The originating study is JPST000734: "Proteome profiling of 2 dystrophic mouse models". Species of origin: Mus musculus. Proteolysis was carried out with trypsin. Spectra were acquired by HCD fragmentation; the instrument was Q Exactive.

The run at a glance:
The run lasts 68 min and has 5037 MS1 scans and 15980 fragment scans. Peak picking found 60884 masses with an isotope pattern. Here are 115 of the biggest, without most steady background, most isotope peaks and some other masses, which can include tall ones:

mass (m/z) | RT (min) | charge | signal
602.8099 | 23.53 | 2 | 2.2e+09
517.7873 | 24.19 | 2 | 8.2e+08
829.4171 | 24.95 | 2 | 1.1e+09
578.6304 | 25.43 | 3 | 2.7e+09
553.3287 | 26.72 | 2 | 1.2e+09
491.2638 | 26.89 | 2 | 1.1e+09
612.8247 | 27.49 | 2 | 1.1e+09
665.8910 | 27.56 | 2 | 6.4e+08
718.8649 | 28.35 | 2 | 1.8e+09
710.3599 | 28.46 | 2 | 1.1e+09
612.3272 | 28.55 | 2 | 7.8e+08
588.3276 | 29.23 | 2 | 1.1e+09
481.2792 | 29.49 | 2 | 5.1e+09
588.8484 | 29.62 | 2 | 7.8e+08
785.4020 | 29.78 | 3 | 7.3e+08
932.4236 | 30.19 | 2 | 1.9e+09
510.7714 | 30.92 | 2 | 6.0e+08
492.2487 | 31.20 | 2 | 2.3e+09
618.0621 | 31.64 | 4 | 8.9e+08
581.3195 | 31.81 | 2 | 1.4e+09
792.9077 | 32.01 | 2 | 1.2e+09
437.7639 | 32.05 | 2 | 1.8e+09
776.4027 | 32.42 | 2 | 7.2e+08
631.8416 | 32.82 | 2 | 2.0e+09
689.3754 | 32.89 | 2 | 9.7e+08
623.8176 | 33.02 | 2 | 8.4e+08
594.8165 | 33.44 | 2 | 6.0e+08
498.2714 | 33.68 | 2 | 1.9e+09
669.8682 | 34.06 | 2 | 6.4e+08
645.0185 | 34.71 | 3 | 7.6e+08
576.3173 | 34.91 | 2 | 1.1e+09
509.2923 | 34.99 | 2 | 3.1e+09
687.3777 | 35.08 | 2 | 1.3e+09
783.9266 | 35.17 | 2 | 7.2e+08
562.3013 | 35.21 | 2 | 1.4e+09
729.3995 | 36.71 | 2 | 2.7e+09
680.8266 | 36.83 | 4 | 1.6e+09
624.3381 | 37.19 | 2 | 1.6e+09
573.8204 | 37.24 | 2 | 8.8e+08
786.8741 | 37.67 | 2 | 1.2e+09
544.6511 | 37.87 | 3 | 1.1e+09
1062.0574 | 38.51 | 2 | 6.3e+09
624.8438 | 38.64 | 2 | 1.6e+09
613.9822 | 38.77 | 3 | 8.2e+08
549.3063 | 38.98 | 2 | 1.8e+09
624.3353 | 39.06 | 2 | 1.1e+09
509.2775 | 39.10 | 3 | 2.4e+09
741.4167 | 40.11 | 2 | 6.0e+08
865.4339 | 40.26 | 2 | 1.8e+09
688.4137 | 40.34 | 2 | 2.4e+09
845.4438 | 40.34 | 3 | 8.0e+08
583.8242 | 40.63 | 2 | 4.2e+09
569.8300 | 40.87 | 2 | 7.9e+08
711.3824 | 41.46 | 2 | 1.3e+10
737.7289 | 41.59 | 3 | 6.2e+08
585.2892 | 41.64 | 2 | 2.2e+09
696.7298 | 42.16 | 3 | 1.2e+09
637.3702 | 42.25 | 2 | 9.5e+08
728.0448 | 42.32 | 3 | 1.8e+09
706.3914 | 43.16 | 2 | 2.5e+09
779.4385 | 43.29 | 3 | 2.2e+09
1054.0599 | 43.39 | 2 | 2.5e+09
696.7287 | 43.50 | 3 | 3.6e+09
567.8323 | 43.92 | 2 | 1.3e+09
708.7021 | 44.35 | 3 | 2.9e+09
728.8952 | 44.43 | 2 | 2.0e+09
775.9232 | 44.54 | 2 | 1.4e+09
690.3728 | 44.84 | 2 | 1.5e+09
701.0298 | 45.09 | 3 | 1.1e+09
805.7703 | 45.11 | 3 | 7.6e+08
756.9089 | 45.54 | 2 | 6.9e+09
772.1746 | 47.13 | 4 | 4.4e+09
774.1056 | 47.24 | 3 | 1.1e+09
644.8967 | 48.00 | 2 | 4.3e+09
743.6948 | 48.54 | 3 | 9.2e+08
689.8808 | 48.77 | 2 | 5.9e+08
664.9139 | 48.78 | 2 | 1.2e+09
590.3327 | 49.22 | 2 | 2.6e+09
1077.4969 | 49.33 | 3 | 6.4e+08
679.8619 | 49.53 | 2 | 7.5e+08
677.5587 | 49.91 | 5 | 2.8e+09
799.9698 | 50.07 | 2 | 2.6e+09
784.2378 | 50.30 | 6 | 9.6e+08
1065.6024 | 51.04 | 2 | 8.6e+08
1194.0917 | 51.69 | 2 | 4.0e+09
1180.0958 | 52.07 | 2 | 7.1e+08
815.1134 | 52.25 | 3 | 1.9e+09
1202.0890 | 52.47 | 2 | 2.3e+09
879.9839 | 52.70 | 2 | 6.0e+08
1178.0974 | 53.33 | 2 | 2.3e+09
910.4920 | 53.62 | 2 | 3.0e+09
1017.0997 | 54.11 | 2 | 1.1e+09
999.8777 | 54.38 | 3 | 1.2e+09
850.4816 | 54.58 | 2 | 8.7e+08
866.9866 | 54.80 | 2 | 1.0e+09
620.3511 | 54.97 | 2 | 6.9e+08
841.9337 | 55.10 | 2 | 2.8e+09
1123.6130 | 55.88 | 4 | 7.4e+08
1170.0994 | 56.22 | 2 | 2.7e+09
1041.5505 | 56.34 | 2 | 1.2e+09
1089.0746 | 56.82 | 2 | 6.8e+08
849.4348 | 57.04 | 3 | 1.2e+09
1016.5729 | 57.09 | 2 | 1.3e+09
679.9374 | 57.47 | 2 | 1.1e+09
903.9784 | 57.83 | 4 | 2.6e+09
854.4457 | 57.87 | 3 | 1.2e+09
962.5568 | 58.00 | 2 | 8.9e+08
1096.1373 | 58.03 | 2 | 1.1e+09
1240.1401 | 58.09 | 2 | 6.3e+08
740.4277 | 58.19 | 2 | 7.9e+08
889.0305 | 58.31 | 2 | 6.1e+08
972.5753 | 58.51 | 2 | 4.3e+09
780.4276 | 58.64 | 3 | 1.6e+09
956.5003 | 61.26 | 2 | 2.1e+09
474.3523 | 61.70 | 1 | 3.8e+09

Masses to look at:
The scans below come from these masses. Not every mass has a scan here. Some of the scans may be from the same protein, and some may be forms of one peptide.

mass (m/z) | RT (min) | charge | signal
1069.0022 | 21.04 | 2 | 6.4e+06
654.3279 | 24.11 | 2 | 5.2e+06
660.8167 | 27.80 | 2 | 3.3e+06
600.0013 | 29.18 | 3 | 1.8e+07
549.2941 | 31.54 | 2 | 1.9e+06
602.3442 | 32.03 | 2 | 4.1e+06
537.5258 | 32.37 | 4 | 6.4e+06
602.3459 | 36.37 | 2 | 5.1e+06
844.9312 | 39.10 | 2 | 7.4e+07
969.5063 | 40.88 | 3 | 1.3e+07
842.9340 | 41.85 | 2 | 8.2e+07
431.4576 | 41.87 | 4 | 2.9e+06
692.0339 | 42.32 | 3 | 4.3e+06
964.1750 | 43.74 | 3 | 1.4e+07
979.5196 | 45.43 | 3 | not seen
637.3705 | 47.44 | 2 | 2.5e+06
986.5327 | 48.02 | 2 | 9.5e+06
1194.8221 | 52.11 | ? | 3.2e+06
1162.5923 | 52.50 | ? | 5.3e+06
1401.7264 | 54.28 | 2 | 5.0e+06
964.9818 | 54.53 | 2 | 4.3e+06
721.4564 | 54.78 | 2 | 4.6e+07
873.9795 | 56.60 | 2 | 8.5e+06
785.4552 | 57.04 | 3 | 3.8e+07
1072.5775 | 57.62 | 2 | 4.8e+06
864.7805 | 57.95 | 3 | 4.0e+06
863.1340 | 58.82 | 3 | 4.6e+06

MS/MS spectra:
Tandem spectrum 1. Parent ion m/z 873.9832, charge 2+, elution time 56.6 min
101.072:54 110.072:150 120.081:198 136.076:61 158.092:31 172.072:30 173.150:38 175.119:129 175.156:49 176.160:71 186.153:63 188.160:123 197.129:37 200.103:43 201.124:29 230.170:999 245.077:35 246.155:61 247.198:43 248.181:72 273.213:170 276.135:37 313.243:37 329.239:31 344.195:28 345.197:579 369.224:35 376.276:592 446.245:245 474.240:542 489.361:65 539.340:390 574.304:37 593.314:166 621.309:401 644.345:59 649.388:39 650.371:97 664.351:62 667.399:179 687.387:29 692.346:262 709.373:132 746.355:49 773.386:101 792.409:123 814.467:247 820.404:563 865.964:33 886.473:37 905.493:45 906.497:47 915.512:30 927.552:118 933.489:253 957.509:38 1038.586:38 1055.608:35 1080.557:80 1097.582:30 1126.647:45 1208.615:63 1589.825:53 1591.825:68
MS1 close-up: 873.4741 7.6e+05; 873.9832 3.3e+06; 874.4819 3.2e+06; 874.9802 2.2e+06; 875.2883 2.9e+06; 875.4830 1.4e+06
Suggested sequence: (+229.16)-DEFAQLFQYK(+229.16)
How sure: 0.90
Source protein: Autophagy-related protein 9A (Atg9a, Q68FE2)
Fragment ions: 101.072 [Imm-Q] | 120.081 [Imm-F] | 136.076 [Imm-Y] | 200.103 [int(AQ)] | 230.170 [tag ion] | 276.135 [int(FQ)] | 345.197 [b1] | 376.276 [y1] | 446.245 [a2] | 474.240 [b2] | 539.340 [y2] | 593.314 [a3] | 621.309 [b3] | 649.388 [y3-18] | 650.371 [y3-17] | 664.351 [a4] | 667.399 [y3] | 692.346 [b4] | 792.409 [a5] | 814.467 [y4] | 820.404 [b5] | 905.493 [a6] | 906.497 [a6 M+1] | 927.552 [y5] | 933.489 [b6] | 1038.586 [y6-17] | 1055.608 [y6] | 1080.557 [b7] | 1126.647 [y7] | 1208.615 [b8]

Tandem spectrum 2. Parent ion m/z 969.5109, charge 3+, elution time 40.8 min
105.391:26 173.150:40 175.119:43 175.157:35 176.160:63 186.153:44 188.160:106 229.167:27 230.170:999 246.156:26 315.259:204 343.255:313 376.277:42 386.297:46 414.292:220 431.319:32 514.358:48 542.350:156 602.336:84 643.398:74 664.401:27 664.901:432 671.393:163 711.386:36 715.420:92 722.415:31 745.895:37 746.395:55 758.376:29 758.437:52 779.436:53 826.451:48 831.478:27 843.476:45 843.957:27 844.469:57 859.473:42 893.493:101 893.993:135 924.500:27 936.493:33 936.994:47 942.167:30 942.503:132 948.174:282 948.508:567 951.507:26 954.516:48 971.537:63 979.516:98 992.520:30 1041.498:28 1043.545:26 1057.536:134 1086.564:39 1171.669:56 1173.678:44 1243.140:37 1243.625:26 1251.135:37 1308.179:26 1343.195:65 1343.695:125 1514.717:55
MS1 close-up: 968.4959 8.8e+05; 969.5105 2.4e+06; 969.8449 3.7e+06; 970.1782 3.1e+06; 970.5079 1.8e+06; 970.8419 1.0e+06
Suggested sequence: (+229.16)-LAQESTM(+15.99)DVENDK(+229.16)QQLD(-18.01)EK(+229.16)
How sure: 0.75
Other possibilities: (+229.16)-LAQESTM(+15.99)DVENDK(+229.16)QQLDE(-18.01)K(+229.16) [0.10]
Same sequence; the site is what is uncertain.
Source protein: Myosin-1 (Myh1, Q5SX40)
Fragment ions for the leading candidate: 230.170 [tag ion] | 315.259 [a1] | 343.255 [b1] | 376.277 [y1] | 386.297 [a2] | 414.292 [b2] | 514.358 [a3] | 542.350 [b3] | 602.336 [y3] | 643.398 [a4] | 664.901 [y7^2] | 671.393 [b4] | 715.420 [y4] | 722.415 [y8^2] | 779.436 [y9^2] | 826.451 [y5-17] | 831.478 [a6] | 843.476 [y5] | 843.957 [y10^2] | 859.473 [b6] | 893.493 [y11^2] | 893.993 [y11^2 M+1] | 948.174 [parent-64^3] | 948.508 [parent-64^3 M+1] | 954.516 [y6-17] | 971.537 [y6] | 1057.536 [b8-64] | 1514.717 [b12-64]

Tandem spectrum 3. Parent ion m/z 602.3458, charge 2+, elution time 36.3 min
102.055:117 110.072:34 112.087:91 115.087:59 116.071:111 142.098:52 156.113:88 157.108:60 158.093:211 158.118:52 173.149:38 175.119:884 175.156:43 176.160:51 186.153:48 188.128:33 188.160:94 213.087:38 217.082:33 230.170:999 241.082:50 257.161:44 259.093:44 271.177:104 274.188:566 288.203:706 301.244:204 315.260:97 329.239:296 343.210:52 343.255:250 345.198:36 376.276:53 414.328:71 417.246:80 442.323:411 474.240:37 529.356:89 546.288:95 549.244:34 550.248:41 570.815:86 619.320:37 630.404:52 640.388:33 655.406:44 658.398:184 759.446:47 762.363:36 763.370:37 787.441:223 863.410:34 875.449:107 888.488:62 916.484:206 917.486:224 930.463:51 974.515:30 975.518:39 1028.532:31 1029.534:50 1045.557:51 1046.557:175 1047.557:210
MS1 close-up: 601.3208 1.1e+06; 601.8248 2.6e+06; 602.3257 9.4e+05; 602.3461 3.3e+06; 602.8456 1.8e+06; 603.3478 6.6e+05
Suggested sequence: (+229.16)-VLSEEEIR
How sure: 0.99
Source protein: Pentraxin-related protein PTX3 (Ptx3, P48759)
Fragment ions: 102.055 [Imm-E] | 112.087 [Imm-R-17] | 157.108 [y1-18] | 158.093 [y1-17] | 175.119 [y1] | 217.082 [int(SE)] | 230.170 [tag ion] | 241.082 [int(EE-18)] | 259.093 [int(EE)] | 271.177 [y2-17] | 288.203 [y2] | 301.244 [a1] | 329.239 [b1] | 414.328 [a2] | 417.246 [y3] | 442.323 [b2] | 529.356 [b3] | 546.288 [y4] | 630.404 [a4] | 640.388 [b4-18] | 658.398 [b4] | 759.446 [a5] | 762.363 [y6] | 787.441 [b5] | 875.449 [y7] | 888.488 [a6] | 916.484 [b6] | 917.486 [b6 M+1]

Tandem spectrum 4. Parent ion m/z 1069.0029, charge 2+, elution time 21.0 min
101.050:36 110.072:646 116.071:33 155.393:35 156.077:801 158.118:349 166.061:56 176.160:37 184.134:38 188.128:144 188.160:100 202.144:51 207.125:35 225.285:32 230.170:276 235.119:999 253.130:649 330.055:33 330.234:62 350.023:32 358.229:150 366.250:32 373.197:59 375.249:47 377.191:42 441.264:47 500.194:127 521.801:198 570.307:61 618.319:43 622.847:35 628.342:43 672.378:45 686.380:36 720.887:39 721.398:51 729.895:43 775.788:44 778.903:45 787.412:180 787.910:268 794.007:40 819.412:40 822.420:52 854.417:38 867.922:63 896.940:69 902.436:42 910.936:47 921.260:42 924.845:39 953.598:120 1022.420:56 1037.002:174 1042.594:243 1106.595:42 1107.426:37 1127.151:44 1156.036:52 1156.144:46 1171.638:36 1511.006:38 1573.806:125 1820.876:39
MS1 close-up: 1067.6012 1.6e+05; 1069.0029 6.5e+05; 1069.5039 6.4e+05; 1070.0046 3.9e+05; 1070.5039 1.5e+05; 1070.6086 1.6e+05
Suggested sequence: not identified

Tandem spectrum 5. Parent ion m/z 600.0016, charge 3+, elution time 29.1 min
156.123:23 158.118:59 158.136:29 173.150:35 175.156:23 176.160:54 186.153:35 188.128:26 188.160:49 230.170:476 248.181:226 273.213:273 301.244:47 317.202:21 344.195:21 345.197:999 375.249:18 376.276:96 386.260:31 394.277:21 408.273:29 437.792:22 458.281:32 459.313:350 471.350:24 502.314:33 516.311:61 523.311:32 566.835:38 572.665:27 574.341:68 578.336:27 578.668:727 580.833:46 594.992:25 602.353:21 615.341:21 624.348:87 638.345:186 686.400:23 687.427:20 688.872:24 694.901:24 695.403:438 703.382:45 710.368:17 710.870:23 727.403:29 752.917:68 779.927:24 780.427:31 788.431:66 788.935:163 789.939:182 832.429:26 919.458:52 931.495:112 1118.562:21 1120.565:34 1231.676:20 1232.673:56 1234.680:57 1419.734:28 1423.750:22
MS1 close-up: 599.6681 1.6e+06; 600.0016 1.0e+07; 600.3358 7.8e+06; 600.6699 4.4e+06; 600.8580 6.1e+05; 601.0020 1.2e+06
Suggested sequence: (+229.16)-N(+0.98)LK(+229.16)SEEDM(+15.99)K(+229.16)
How sure: 0.99
Source protein: Myoglobin (Mb, P04247)
Fragment ions: 230.170 [tag ion] | 317.202 [a1] | 345.197 [b1] | 376.276 [y1] | 408.273 [b3^2] | 458.281 [b2] | 459.313 [y2-64] | 516.311 [b5^2] | 523.311 [y2] | 574.341 [y3-64] | 578.668 [parent-64^3] | 580.833 [b6^2] | 687.427 [int(LK(+229.16)SE)] | 695.403 [y8-64^2] | 703.382 [y4-64] | 727.403 [y8^2] | 832.429 [y5-64] | 919.458 [y6-64]

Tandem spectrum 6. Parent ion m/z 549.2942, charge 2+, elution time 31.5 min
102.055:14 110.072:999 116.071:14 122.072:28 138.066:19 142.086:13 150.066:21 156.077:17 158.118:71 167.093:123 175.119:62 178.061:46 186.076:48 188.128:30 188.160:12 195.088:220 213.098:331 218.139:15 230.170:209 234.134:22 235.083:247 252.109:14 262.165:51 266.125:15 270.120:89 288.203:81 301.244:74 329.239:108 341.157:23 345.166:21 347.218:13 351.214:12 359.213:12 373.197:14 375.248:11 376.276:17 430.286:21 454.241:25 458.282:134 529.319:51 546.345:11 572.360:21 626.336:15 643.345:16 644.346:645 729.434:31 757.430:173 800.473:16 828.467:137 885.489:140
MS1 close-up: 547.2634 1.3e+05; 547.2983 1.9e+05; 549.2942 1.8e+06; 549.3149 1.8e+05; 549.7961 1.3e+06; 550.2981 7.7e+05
Suggested sequence: (+229.16)-VEADLAGHG
How sure: 0.90
Other possibilities: (+229.16)-VEADIAGHG [0.05]
The I/L forms fit the peaks equally well.
Source protein: Myoglobin (Mb, P04247)
Fragment ions for the leading candidate: 102.055 [Imm-E] | 110.072 [Imm-H] | 195.088 [y2-18] | 213.098 [y2] | 230.170 [tag ion] | 252.109 [y3-18] | 266.125 [int(AGH)] | 270.120 [y3] | 301.244 [a1] | 329.239 [b1] | 341.157 [y4] | 430.286 [a2] | 454.241 [y5] | 458.282 [b2] | 529.319 [b3] | 626.336 [b4-18] | 644.346 [b4] | 729.434 [a5] | 757.430 [b5] | 800.473 [a6] | 828.467 [b6] | 885.489 [b7]

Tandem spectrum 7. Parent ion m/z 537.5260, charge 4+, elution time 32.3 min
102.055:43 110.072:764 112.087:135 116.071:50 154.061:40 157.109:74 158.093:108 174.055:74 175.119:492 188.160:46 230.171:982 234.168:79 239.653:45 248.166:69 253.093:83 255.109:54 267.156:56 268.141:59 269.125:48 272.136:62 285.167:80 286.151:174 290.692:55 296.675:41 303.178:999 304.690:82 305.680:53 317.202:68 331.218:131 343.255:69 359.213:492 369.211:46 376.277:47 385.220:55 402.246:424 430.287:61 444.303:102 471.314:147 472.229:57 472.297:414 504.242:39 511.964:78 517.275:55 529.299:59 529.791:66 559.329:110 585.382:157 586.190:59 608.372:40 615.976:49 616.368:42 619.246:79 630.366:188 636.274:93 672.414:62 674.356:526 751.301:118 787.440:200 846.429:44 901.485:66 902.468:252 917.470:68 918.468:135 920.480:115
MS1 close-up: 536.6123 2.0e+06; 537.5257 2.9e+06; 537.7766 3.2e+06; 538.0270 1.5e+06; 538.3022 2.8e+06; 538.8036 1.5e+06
Suggested sequence: (+229.16)-EILSDDK(+229.16)HDW(+31.99)DQR
How sure: 0.90
Source protein: CLIP-associating protein 2 (Clasp2, Q8BRT1)
Fragment ions: 102.055 [Imm-E] | 110.072 [Imm-H] | 112.087 [Imm-R-17] | 157.109 [y1-18] | 158.093 [y1-17] | 175.119 [y1] | 230.171 [tag ion] | 253.093 [int(HD)] | 285.167 [y2-18] | 286.151 [y2-17] | 303.178 [y2] | 331.218 [a1] | 359.213 [b1] | 444.303 [a2] | 472.297 [b2] | 585.382 [b3] | 586.190 [int(HDW(+31.99)D)] | 619.246 [y4-17] | 630.366 [b7^2] | 636.274 [y4] | 672.414 [b4] | 751.301 [y5] | 787.440 [b5] | 902.468 [b6]

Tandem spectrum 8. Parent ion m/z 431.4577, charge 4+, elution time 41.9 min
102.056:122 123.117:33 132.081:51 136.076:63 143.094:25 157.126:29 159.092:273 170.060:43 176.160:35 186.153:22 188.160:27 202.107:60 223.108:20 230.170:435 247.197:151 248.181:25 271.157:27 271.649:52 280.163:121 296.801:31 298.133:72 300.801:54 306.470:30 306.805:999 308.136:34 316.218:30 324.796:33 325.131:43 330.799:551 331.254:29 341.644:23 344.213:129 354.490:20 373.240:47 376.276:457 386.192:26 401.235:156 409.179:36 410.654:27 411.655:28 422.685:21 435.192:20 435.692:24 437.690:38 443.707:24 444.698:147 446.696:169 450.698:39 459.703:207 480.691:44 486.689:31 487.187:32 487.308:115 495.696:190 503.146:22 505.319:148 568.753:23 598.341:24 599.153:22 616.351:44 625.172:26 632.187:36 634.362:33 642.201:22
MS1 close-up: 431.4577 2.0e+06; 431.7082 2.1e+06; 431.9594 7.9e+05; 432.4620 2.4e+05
Suggested sequence: (+229.16)-NGWSYDVEEK(+229.16) with a calcium ion in place of two protons (+37.947 Da); the site is not settled
How sure: 0.90
Source protein: NADH dehydrogenase [ubiquinone] iron-sulfur protein 4, mitochondrial (Ndufs4, Q9CXZ1)
Fragment ions: 102.056 [Imm-E] | 136.076 [Imm-Y] | 159.092 [Imm-W] | 230.170 [tag ion] | 316.218 [a1] | 344.213 [b1] | 373.240 [a2] | 376.276 [y1] | 401.235 [b2] | 435.192 [y5-17^2] | 443.707 [y5^2] | 487.308 [y2-18] | 503.146 [int(SYD(+37.95)V)] | 505.319 [y2] | 568.753 [y7^2] | 616.351 [y3-18] | 634.362 [y3]

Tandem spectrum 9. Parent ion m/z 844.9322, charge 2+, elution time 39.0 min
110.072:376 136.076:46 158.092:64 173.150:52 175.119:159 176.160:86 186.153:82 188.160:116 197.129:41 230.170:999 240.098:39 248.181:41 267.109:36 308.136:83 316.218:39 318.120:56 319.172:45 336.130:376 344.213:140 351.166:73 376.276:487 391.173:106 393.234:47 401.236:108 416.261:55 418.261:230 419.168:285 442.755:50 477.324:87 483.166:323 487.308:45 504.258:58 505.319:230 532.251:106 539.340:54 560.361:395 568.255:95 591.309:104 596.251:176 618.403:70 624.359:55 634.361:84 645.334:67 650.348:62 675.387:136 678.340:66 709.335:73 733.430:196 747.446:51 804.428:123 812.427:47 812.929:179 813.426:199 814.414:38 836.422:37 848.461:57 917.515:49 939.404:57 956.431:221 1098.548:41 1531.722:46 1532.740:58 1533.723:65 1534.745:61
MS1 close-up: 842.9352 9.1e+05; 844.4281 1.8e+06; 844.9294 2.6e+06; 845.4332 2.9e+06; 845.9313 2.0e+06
Against scan 8, this peptide measures about 33.95 Da lighter. The peaks in common include scan 8's b1, b2, y1, y2 and y3.
Suggested sequence: (+229.16)-NGW(+3.99)SYDVEEK(+229.16)
How sure: 0.90
Source protein: NADH dehydrogenase [ubiquinone] iron-sulfur protein 4, mitochondrial (Ndufs4, Q9CXZ1)
Fragment ions: 136.076 [Imm-Y] | 230.170 [tag ion] | 316.218 [a1] | 344.213 [b1] | 376.276 [y1] | 401.236 [b2] | 487.308 [y2-18] | 505.319 [y2] | 591.309 [b3] | 634.361 [y3] | 650.348 [a4] | 678.340 [b4] | 733.430 [y4] | 836.422 [parent-17^2] | 848.461 [y5] | 939.404 [b6-17] | 956.431 [b6] | 1098.548 [y7]

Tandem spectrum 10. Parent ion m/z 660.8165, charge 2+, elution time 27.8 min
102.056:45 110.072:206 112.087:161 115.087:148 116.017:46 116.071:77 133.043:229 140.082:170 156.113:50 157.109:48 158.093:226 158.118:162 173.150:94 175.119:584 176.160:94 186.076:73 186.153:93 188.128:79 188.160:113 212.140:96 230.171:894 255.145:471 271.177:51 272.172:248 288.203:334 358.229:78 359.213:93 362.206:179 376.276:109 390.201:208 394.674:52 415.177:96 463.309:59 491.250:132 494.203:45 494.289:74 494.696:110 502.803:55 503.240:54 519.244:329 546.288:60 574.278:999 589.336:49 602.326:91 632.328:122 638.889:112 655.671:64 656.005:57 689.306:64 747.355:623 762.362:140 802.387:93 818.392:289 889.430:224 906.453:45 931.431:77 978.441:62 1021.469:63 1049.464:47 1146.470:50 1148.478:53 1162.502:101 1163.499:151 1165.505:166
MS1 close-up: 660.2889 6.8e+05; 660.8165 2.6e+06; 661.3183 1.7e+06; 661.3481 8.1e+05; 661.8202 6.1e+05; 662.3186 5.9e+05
Suggested sequence: (+229.16)-C(+57.02)ELDAAC(+57.02)PR
How sure: 0.99
Source protein: Fibrillin-2 (Fbn2, Q61555)
Fragment ions: 102.056 [Imm-E] | 112.087 [Imm-R-17] | 133.043 [Imm-C(cam)] | 157.109 [y1-18] | 158.093 [y1-17] | 175.119 [y1] | 230.171 [tag ion] | 255.145 [y2-17] | 272.172 [y2] | 362.206 [a1] | 390.201 [b1] | 415.177 [y3-17] | 491.250 [a2] | 503.240 [y4] | 519.244 [b2] | 574.278 [y5] | 632.328 [b3] | 689.306 [y6] | 747.355 [b4] | 802.387 [y7] | 818.392 [b5] | 889.430 [b6] | 931.431 [y8] | 1021.469 [a7] | 1049.464 [b7]

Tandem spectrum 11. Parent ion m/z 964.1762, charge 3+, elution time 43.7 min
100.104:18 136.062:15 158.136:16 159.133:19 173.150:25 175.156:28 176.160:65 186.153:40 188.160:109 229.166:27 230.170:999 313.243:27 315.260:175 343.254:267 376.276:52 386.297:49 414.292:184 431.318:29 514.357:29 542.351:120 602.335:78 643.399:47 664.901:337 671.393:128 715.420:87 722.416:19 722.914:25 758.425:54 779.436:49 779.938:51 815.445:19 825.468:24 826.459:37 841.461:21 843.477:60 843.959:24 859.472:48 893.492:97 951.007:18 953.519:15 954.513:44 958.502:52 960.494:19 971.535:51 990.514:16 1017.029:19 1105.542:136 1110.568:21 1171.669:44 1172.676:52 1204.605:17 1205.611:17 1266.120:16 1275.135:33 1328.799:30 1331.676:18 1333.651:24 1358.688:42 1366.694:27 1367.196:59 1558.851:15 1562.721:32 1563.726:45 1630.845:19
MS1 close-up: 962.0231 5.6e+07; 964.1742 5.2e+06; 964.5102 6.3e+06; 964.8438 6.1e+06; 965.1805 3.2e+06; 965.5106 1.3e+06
Suggested sequence: (+229.16)-LAQESTMDVENDK(+229.16)QQLD(-18.01)EK(+229.16)
How sure: 0.75
Other possibilities: (+229.16)-LAQESTMDVENDK(+229.16)QQLDE(-18.01)K(+229.16) [0.10]
Same sequence; the site is what is uncertain.
Source protein: Myosin-1 (Myh1, Q5SX40)
Fragment ions for the leading candidate: 230.170 [tag ion] | 315.260 [a1] | 343.254 [b1] | 376.276 [y1] | 386.297 [a2] | 414.292 [b2] | 514.357 [a3] | 542.351 [b3] | 602.335 [y3] | 643.399 [a4] | 664.901 [y7^2] | 671.393 [b4] | 715.420 [y4] | 722.416 [y8^2] | 722.914 [y8^2 M+1] | 758.425 [b5] | 779.436 [y9^2] | 779.938 [y9^2 M+1] | 825.468 [y5-18] | 826.459 [y5-17] | 841.461 [b6-18] | 843.477 [y5] | 843.959 [y10^2] | 859.472 [b6] | 893.492 [y11^2] | 951.007 [y12^2] | 953.519 [y6-18] | 954.513 [y6-17] | 958.502 [parent-17^3] | 960.494 [b13^2] | 971.535 [y6] | 990.514 [b7] | 1105.542 [b8] | 1110.568 [y15^2] | 1204.605 [b9] | 1205.611 [b9 M+1] | 1266.120 [y18-17^2] | 1328.799 [y7] | 1333.651 [b10] | 1562.721 [b12] | 1563.726 [b12 M+1]

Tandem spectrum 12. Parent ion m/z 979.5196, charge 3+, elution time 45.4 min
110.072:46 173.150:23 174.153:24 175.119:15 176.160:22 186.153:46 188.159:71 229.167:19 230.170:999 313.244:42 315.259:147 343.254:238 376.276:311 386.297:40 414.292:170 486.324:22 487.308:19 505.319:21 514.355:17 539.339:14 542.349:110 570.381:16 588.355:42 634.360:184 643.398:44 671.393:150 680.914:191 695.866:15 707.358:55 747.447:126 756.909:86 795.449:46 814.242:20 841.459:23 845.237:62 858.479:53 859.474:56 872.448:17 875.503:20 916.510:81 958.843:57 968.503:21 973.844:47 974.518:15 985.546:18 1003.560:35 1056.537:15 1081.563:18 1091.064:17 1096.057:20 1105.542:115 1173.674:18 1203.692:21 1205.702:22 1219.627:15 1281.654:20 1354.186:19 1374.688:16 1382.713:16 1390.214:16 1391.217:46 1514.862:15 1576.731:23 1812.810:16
Suggested sequence: unknown

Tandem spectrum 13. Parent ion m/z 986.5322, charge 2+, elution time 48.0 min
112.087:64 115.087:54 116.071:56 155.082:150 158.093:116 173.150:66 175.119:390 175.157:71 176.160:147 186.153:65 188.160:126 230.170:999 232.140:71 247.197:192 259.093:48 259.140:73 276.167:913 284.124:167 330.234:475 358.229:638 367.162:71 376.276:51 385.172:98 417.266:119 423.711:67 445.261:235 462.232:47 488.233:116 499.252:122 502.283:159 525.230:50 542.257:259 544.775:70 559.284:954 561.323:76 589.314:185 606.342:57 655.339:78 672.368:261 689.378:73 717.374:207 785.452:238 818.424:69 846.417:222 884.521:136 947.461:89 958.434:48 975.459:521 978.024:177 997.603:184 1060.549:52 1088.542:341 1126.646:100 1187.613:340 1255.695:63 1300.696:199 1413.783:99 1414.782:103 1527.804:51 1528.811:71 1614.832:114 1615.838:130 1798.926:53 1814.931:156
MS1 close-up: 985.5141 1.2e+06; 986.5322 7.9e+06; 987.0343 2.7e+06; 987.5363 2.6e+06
Suggested sequence: (+229.16)-QSGSQEELVLLPGETR
How sure: 0.99
Source protein: Intermembrane lipid transfer protein VPS13C (Vps13c, Q8BX70)
Fragment ions: 112.087 [Imm-R-17] | 155.082 [int(PG)] | 158.093 [y1-17] | 175.119 [y1] | 230.170 [tag ion] | 259.093 [int(EE)] | 259.140 [y2-17] | 276.167 [y2] | 284.124 [int(PGE)] | 330.234 [a1] | 358.229 [b1] | 385.172 [int(PGET)] | 417.266 [a2] | 445.261 [b2] | 462.232 [y4] | 502.283 [b3] | 542.257 [y5-17] | 559.284 [y5] | 561.323 [a4] | 589.314 [b4] | 655.339 [y6-17] | 672.368 [y6] | 689.378 [a5] | 717.374 [b5] | 785.452 [y7] | 818.424 [a6] | 846.417 [b6] | 884.521 [y8] | 947.461 [a7] | 958.434 [b7-17] | 975.459 [b7] | 978.024 [parent-17^2] | 997.603 [y9] | 1060.549 [a8] | 1088.542 [b8] | 1126.646 [y10] | 1187.613 [b9] | 1255.695 [y11] | 1300.696 [b10] | 1413.783 [b11] | 1414.782 [b11 M+1] | 1527.804 [y14] | 1528.811 [y14 M+1] | 1614.832 [y15] | 1615.838 [y15 M+1]

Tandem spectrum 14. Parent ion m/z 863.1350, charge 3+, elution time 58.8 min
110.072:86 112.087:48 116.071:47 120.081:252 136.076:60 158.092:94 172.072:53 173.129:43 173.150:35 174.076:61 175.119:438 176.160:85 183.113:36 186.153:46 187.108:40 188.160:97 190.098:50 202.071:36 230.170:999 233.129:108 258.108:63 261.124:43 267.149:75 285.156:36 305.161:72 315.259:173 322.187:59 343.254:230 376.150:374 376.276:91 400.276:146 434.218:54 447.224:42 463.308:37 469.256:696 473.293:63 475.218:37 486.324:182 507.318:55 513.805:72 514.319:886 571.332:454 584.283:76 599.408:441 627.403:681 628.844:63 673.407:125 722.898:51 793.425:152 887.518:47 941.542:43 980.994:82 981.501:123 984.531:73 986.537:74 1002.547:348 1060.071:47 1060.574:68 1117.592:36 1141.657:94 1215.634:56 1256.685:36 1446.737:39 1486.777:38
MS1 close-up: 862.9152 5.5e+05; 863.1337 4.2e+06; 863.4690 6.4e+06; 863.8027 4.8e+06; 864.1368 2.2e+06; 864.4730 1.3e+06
Suggested sequence: (+229.16)-LGNLPYDVTEDSIK(+229.16)DFFR
How sure: 0.99
Source protein: Eukaryotic translation initiation factor 4B (Eif4b, Q8BGD9)
Fragment ions: 112.087 [Imm-R-17] | 120.081 [Imm-F] | 136.076 [Imm-Y] | 158.092 [y1-17] | 172.072 [int(GN)] | 175.119 [y1] | 230.170 [tag ion] | 233.129 [int(PY-28)] | 261.124 [int(PY)] | 285.156 [int(GNL)] | 305.161 [y2-17] | 315.259 [a1] | 322.187 [y2] | 343.254 [b1] | 376.150 [int(PYD)] | 400.276 [b2] | 469.256 [y3] | 473.293 [int(K(+229.16)D)] | 475.218 [int(PYDV)] | 486.324 [a3] | 514.319 [b3] | 571.332 [y7^2] | 584.283 [y4] | 599.408 [a4] | 627.403 [b4] | 628.844 [y8^2] | 673.407 [int(DSIK(+229.16))] | 793.425 [y11^2] | 887.518 [b6] | 941.542 [y5] | 980.994 [y14^2] | 981.501 [y14^2 M+1] | 984.531 [b7-18] | 1002.547 [b7] | 1060.071 [b15^2] | 1060.574 [b15^2 M+1] | 1141.657 [y7] | 1256.685 [y8] | 1446.737 [b11] | 1486.777 [y10]

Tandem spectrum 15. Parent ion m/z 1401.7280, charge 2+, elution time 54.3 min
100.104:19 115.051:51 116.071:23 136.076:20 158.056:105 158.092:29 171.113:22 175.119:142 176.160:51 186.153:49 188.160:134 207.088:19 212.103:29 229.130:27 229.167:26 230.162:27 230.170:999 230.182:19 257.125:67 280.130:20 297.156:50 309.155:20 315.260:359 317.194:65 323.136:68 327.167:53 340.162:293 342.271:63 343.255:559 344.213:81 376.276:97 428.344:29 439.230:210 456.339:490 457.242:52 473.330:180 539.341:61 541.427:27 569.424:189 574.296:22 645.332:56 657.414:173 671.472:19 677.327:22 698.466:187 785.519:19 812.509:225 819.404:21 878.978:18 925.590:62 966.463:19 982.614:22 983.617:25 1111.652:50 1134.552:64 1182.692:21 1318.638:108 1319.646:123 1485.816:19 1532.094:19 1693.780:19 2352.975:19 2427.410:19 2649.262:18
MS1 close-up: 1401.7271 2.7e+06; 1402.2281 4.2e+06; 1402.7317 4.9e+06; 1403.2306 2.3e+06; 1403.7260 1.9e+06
Suggested sequence: (+229.16)-ILLENLGEASSQPSPTQYAQEAAR
How sure: 0.99
Source protein: Intermembrane lipid transfer protein VPS13C (Vps13c, Q8BX70)
Fragment ions: 136.076 [Imm-Y] | 158.092 [y1-17] | 171.113 [int(LG)] | 175.119 [y1] | 229.130 [y2-17] | 230.170 [tag ion] | 309.155 [int(PTQ-18)] | 315.260 [a1] | 317.194 [y3] | 327.167 [int(PTQ)] | 343.255 [b1] | 428.344 [a2] | 456.339 [b2] | 541.427 [a3] | 569.424 [b3] | 574.296 [y5] | 645.332 [y6] | 698.466 [b4] | 812.509 [b5] | 925.590 [b6] | 982.614 [b7] | 983.617 [b7 M+1] | 1111.652 [b8] | 1134.552 [y10] | 1182.692 [b9] | 1318.638 [y12] | 1319.646 [y12 M+1]

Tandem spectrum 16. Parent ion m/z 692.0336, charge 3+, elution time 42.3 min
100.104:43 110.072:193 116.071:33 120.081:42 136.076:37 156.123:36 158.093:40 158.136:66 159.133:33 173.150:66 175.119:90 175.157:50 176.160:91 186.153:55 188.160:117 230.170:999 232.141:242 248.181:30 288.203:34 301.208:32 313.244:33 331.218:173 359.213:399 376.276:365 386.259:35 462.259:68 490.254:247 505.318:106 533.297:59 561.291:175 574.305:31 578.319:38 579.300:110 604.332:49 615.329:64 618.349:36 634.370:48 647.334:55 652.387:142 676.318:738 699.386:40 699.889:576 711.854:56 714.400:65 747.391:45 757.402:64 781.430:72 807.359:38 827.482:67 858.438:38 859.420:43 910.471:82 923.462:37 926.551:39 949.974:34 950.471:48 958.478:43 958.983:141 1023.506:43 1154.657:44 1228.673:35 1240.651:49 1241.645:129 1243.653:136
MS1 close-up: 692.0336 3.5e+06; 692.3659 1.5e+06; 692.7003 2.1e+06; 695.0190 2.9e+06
Suggested sequence: (+229.16)-EMAN(+0.98)MK(+229.16)EEFEK(+229.16)
How sure: 0.99
Source protein: Myosin-1 (Myh1, Q5SX40)
Fragment ions: 120.081 [Imm-F] | 230.170 [tag ion] | 331.218 [a1] | 359.213 [b1] | 376.276 [y1] | 462.259 [a2] | 490.254 [b2] | 505.318 [y2] | 533.297 [a3] | 561.291 [b3] | 604.332 [int(N(+0.98)MK(+229.16))] | 618.349 [int(MK(+229.16)E)] | 634.370 [y6^2] | 647.334 [b7^2] | 652.387 [y3] | 676.318 [b4] | 699.889 [y7^2] | 711.854 [b8^2] | 747.391 [int(MK(+229.16)EE)] | 757.402 [y8^2] | 781.430 [y4] | 807.359 [b5] | 858.438 [y10^2] | 910.471 [y5]

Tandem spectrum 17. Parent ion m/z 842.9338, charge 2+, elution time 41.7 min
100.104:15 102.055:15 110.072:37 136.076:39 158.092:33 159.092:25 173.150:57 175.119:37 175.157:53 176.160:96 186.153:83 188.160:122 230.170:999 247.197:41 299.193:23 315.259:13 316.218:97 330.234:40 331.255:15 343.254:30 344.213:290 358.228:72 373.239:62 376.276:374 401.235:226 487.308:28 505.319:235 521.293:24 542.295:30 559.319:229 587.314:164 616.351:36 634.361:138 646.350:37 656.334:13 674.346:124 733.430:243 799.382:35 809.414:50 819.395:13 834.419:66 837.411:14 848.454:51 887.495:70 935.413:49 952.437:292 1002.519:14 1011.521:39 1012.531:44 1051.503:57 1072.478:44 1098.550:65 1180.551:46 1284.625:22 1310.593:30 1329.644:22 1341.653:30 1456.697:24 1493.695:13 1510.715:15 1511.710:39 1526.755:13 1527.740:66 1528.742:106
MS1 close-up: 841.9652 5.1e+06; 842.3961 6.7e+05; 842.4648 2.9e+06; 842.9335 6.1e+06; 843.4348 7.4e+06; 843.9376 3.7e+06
Relative to scan 9, this peptide measures about 4.00 Da lighter. Shared peaks include that scan's b1, b2, y1, y2, y3, y4, y5 and y7. Moved by the same mass: that scan's b3 to 587.314, b4 to 674.346, b6 to 952.437.
Suggested sequence: (+229.16)-NGWSYDVEEK(+229.16)
How sure: 0.99
Source protein: NADH dehydrogenase [ubiquinone] iron-sulfur protein 4, mitochondrial (Ndufs4, Q9CXZ1)
Fragment ions: 102.055 [Imm-E] | 136.076 [Imm-Y] | 159.092 [Imm-W] | 230.170 [tag ion] | 316.218 [a1] | 344.213 [b1] | 373.239 [a2] | 376.276 [y1] | 401.235 [b2] | 487.308 [y2-18] | 505.319 [y2] | 559.319 [a3] | 587.314 [b3] | 616.351 [y3-18] | 634.361 [y3] | 646.350 [a4] | 656.334 [b4-18] | 674.346 [b4] | 733.430 [y4] | 809.414 [a5] | 819.395 [b5-18] | 834.419 [parent-17^2] | 837.411 [b5] | 848.454 [y5] | 935.413 [b6-17] | 952.437 [b6] | 1011.521 [y6] | 1012.531 [y6 M+1] | 1051.503 [b7] | 1098.550 [y7] | 1180.551 [b8] | 1284.625 [y8] | 1341.653 [y9]

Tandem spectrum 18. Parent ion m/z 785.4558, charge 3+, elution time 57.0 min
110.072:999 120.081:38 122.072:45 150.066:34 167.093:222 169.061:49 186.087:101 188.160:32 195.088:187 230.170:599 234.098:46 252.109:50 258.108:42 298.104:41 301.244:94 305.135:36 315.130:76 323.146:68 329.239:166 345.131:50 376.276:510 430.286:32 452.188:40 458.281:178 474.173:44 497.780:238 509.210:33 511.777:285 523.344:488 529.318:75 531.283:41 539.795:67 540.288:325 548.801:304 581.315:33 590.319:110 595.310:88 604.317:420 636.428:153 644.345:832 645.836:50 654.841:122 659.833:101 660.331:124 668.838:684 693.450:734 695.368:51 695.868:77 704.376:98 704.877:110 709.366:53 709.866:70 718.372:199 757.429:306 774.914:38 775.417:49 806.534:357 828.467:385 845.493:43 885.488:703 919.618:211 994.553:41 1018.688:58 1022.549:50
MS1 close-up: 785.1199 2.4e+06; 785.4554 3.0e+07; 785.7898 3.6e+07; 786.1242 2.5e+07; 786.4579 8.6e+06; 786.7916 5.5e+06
Relative to scan 6, this peptide measures about 1256.77 Da heavier. Recurring here: that scan's b1, b2, b3, b4, b5, b6 and b7.
Suggested sequence: (+229.16)-VEADLAGHGQEVLIGLFK(+229.16)
How sure: 0.99
Source protein: Myoglobin (Mb, P04247)
Fragment ions: 110.072 [Imm-H] | 120.081 [Imm-F] | 167.093 [int(GH-28)] | 186.087 [int(GQ)] | 195.088 [int(GH)] | 230.170 [tag ion] | 252.109 [int(GHG)] | 258.108 [int(QE)] | 301.244 [a1] | 315.130 [int(GQE)] | 323.146 [int(HGQ)] | 329.239 [b1] | 376.276 [y1] | 430.286 [a2] | 452.188 [int(HGQE)] | 458.281 [b2] | 511.777 [b8^2] | 523.344 [y2] | 529.318 [b3] | 531.283 [b9-18^2] | 540.288 [b9^2] | 595.310 [b10-18^2] | 604.317 [b10^2] | 636.428 [y3] | 644.345 [b4] | 659.833 [b11-18^2] | 660.331 [b11-17^2] | 668.838 [b11^2] | 693.450 [y4] | 709.366 [b12-18^2] | 709.866 [b12-17^2] | 718.372 [b12^2] | 757.429 [b5] | 774.914 [b13^2] | 775.417 [b13^2 M+1] | 806.534 [y5] | 828.467 [b6] | 885.488 [b7] | 919.618 [y6] | 994.553 [a8] | 1018.688 [y7] | 1022.549 [b8]

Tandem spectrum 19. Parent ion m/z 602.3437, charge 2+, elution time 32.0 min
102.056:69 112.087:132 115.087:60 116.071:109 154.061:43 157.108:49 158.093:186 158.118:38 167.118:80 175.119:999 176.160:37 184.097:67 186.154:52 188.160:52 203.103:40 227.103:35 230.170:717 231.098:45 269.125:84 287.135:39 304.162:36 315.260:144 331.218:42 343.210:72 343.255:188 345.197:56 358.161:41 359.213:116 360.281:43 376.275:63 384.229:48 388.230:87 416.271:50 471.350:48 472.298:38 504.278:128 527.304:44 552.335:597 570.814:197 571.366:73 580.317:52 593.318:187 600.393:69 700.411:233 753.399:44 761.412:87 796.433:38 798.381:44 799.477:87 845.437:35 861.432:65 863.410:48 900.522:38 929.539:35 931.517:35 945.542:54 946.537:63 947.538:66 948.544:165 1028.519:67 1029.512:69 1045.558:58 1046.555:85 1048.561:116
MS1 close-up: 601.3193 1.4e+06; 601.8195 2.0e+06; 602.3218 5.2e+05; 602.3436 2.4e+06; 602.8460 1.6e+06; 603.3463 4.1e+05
Suggested sequence: (+229.16)-IK(+100.02)EVTER
How sure: 0.90
Source protein: Myosin-1 (Myh1, Q5SX40) (or a close relative)
Fragment ions: 102.056 [Imm-E] | 112.087 [Imm-R-17] | 157.108 [y1-18] | 158.093 [y1-17] | 175.119 [y1] | 230.170 [tag ion] | 287.135 [y2-17] | 304.162 [y2] | 315.260 [a1] | 343.255 [b1] | 504.278 [y4] | 571.366 [b2] | 700.411 [b3] | 799.477 [b4] | 861.432 [y6] | 900.522 [b5]

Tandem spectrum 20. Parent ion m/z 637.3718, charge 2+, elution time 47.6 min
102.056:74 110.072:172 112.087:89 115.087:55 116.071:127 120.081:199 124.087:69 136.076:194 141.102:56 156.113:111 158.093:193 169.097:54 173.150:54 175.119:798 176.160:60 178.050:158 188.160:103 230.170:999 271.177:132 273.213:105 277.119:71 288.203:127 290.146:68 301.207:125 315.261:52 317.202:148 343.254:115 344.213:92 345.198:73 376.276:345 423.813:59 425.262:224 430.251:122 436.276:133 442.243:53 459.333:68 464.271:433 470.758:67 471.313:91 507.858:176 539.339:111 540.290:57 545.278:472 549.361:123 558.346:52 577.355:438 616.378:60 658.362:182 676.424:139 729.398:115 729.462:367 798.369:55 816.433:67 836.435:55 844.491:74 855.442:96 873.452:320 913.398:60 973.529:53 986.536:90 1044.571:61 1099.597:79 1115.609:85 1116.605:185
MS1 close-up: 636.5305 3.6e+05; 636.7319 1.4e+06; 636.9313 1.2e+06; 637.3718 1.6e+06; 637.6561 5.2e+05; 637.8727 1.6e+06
Suggested sequence: (+229.16)-AEDLASGILR
How sure: 0.99
Source protein: ATPase family, AAA domain containing 2B (Atad2b, E9Q166)
Fragment ions: 102.056 [Imm-E] | 112.087 [Imm-R-17] | 158.093 [y1-17] | 175.119 [y1] | 230.170 [tag ion] | 271.177 [y2-17] | 273.213 [a1] | 288.203 [y2] | 301.207 [b1] | 430.251 [b2] | 545.278 [b3] | 616.378 [y6] | 658.362 [b4] | 729.398 [b5] | 729.462 [y7] | 816.433 [b6] | 844.491 [y8] | 855.442 [b7-18] | 873.452 [b7] | 973.529 [y9] | 986.536 [b8]

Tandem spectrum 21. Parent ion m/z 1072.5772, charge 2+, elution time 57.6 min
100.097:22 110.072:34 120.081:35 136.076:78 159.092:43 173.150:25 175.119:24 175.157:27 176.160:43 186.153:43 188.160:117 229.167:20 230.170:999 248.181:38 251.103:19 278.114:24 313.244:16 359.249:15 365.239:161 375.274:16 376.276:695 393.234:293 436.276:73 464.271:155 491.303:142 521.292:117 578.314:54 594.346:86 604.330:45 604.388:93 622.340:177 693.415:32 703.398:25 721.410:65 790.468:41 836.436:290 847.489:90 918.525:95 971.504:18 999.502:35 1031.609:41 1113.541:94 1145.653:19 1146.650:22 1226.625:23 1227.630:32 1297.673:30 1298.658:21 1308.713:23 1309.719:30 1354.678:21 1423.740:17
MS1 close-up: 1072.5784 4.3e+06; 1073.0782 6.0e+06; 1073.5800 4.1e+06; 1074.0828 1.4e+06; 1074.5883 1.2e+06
Suggested sequence: (+229.16)-YAGTVDYNIAGWLDK(+229.16)
How sure: 0.99
Source protein: Myosin-1 (Myh1, Q5SX40)
Fragment ions: 136.076 [Imm-Y] | 159.092 [Imm-W] | 230.170 [tag ion] | 278.114 [int(YN)] | 359.249 [y1-17] | 365.239 [a1] | 376.276 [y1] | 393.234 [b1] | 436.276 [a2] | 464.271 [b2] | 491.303 [y2] | 521.292 [b3] | 594.346 [a4] | 604.330 [b4-18] | 604.388 [y3] | 622.340 [b4] | 693.415 [a5] | 703.398 [b5-18] | 721.410 [b5] | 790.468 [y4] | 836.436 [b6] | 847.489 [y5] | 918.525 [y6] | 971.504 [a7] | 999.502 [b7] | 1031.609 [y7] | 1113.541 [b8] | 1145.653 [y8] | 1146.650 [y8 M+1] | 1226.625 [b9] | 1227.630 [b9 M+1] | 1297.673 [b10] | 1308.713 [y9] | 1309.719 [y9 M+1] | 1354.678 [b11] | 1423.740 [y10]

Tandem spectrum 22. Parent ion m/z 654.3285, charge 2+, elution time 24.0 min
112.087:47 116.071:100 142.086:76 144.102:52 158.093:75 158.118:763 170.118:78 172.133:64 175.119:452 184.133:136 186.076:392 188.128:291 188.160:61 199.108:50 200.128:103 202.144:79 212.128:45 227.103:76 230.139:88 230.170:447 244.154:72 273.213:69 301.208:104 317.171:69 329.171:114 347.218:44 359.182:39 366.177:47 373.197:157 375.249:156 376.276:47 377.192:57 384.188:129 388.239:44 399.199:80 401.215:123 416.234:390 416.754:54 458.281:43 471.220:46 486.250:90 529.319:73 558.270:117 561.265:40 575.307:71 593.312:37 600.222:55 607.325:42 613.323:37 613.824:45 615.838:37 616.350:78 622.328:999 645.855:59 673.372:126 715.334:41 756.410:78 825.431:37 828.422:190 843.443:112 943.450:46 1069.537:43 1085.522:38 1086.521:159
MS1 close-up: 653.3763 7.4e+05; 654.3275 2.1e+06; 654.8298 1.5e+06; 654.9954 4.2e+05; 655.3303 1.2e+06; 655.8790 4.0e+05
Suggested sequence: (+229.16)-ADLSGM(+15.99)SPER
How sure: 0.99
Source protein: Leukocyte elastase inhibitor (Serpinb9, O08797)
Fragment ions: 112.087 [Imm-R-17] | 158.093 [y1-17] | 175.119 [y1] | 230.170 [tag ion] | 273.213 [a1] | 301.208 [b1] | 384.188 [y3-17] | 388.239 [a2] | 401.215 [y3] | 416.234 [b2] | 471.220 [y4-17] | 529.319 [b3] | 616.350 [b4] | 622.328 [parent-64^2] | 673.372 [b5] | 715.334 [y7-64] | 756.410 [b6-64] | 828.422 [y8-64] | 843.443 [b7-64] | 943.450 [y9-64] | 1069.537 [b9-64]

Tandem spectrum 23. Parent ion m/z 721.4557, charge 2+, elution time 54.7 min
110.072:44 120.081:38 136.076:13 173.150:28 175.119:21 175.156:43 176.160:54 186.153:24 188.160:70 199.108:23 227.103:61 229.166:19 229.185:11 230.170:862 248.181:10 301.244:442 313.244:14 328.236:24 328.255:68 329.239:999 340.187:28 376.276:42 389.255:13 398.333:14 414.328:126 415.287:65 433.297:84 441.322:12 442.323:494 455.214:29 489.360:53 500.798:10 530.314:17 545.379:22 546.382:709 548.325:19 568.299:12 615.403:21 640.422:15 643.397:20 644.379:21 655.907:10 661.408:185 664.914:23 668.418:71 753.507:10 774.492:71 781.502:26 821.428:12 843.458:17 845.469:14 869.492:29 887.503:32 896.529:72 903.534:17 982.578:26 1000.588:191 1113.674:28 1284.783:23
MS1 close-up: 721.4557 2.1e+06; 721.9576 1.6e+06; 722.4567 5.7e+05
Suggested sequence: (+229.16)-VIPELK(+100.02)GK(+229.16)
How sure: 0.90
Source protein: Glyceraldehyde-3-phosphate dehydrogenase, testis-specific (Gapdhs, Q64467)
Fragment ions: 199.108 [int(PE-28)] | 227.103 [int(PE)] | 230.170 [tag ion] | 301.244 [a1] | 329.239 [b1] | 340.187 [int(IPE)] | 376.276 [y1] | 414.328 [a2] | 415.287 [y2-18] | 433.297 [y2] | 442.323 [b2] | 500.798 [y6^2] | 568.299 [int(PELK(+100.02))] | 640.422 [a4] | 643.397 [y3-18] | 644.379 [y3-17] | 661.408 [y3] | 668.418 [b4] | 753.507 [a5] | 774.492 [y4] | 781.502 [b5] | 903.534 [y5] | 982.578 [y6-18] | 1000.588 [y6] | 1113.674 [y7]

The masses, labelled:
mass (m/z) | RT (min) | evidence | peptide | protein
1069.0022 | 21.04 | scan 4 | unassigned | -
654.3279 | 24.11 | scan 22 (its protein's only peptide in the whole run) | (+229.16)-ADLSGM(+15.99)SPER | Serpinb9 (rests on one peptide)
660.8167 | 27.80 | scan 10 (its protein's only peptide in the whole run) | (+229.16)-C(+57.02)ELDAAC(+57.02)PR | Fbn2 (rests on one peptide)
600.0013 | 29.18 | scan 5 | (+229.16)-N(+0.98)LK(+229.16)SEEDM(+15.99)K(+229.16) | Mb
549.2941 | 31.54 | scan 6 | (+229.16)-VEADLAGHG | Mb
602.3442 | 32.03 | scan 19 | (+229.16)-IK(+100.02)EVTER | Myh1 (or a close relative)
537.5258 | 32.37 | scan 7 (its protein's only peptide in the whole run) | (+229.16)-EILSDDK(+229.16)HDW(+31.99)DQR | Clasp2 (rests on one peptide)
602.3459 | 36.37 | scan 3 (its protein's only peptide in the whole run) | (+229.16)-VLSEEEIR | Ptx3 (rests on one peptide)
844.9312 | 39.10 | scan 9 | (+229.16)-NGW(+3.99)SYDVEEK(+229.16) | Ndufs4
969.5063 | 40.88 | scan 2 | (+229.16)-LAQESTM(+15.99)DVENDK(+229.16)QQLD(-18.01)EK(+229.16) (site uncertain) | Myh1
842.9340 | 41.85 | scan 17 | (+229.16)-NGWSYDVEEK(+229.16) | Ndufs4
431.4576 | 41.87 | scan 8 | (+229.16)-NGWSYDVEEK(+229.16) plus a calcium ion in place of two protons (+37.947 Da), site not determined | Ndufs4
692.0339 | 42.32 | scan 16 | (+229.16)-EMAN(+0.98)MK(+229.16)EEFEK(+229.16) | Myh1
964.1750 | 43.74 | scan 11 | (+229.16)-LAQESTMDVENDK(+229.16)QQLD(-18.01)EK(+229.16) (site uncertain) | Myh1
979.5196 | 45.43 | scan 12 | unassigned | -
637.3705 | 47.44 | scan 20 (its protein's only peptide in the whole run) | (+229.16)-AEDLASGILR | Atad2b (rests on one peptide)
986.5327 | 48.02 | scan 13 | (+229.16)-QSGSQEELVLLPGETR | Vps13c
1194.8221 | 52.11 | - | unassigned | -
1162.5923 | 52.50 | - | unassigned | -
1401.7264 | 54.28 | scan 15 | (+229.16)-ILLENLGEASSQPSPTQYAQEAAR | Vps13c
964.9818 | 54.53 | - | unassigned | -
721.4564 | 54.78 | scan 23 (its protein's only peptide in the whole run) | (+229.16)-VIPELK(+100.02)GK(+229.16) | Gapdhs (rests on one peptide)
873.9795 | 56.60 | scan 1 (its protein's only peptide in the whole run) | (+229.16)-DEFAQLFQYK(+229.16) | Atg9a (rests on one peptide)
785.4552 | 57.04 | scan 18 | (+229.16)-VEADLAGHGQEVLIGLFK(+229.16) | Mb
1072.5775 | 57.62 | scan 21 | (+229.16)-YAGTVDYNIAGWLDK(+229.16) | Myh1
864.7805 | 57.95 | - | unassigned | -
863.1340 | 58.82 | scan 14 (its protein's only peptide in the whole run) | (+229.16)-LGNLPYDVTEDSIK(+229.16)DFFR | Eif4b (rests on one peptide)

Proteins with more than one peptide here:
- Scans 2, 11, 16, 19 and 21: 4 peptides of Myosin-1 (Myh1, Q5SX40). These scans cover residues 585-599, 855-865, 926-932 and 1068-1086 of its 1942 residues. 1 of the peptides could also come from a close relative.
- Scans 5, 6 and 18: 3 peptides of Myoglobin (Mb, P04247). These scans cover residues 18-35 and 49-57 of its 154 residues.
- Scans 13 and 15: 2 peptides of Intermembrane lipid transfer protein VPS13C (Vps13c, Q8BX70). These scans cover residues 1878-1901 and 2987-3002 of its 3748 residues.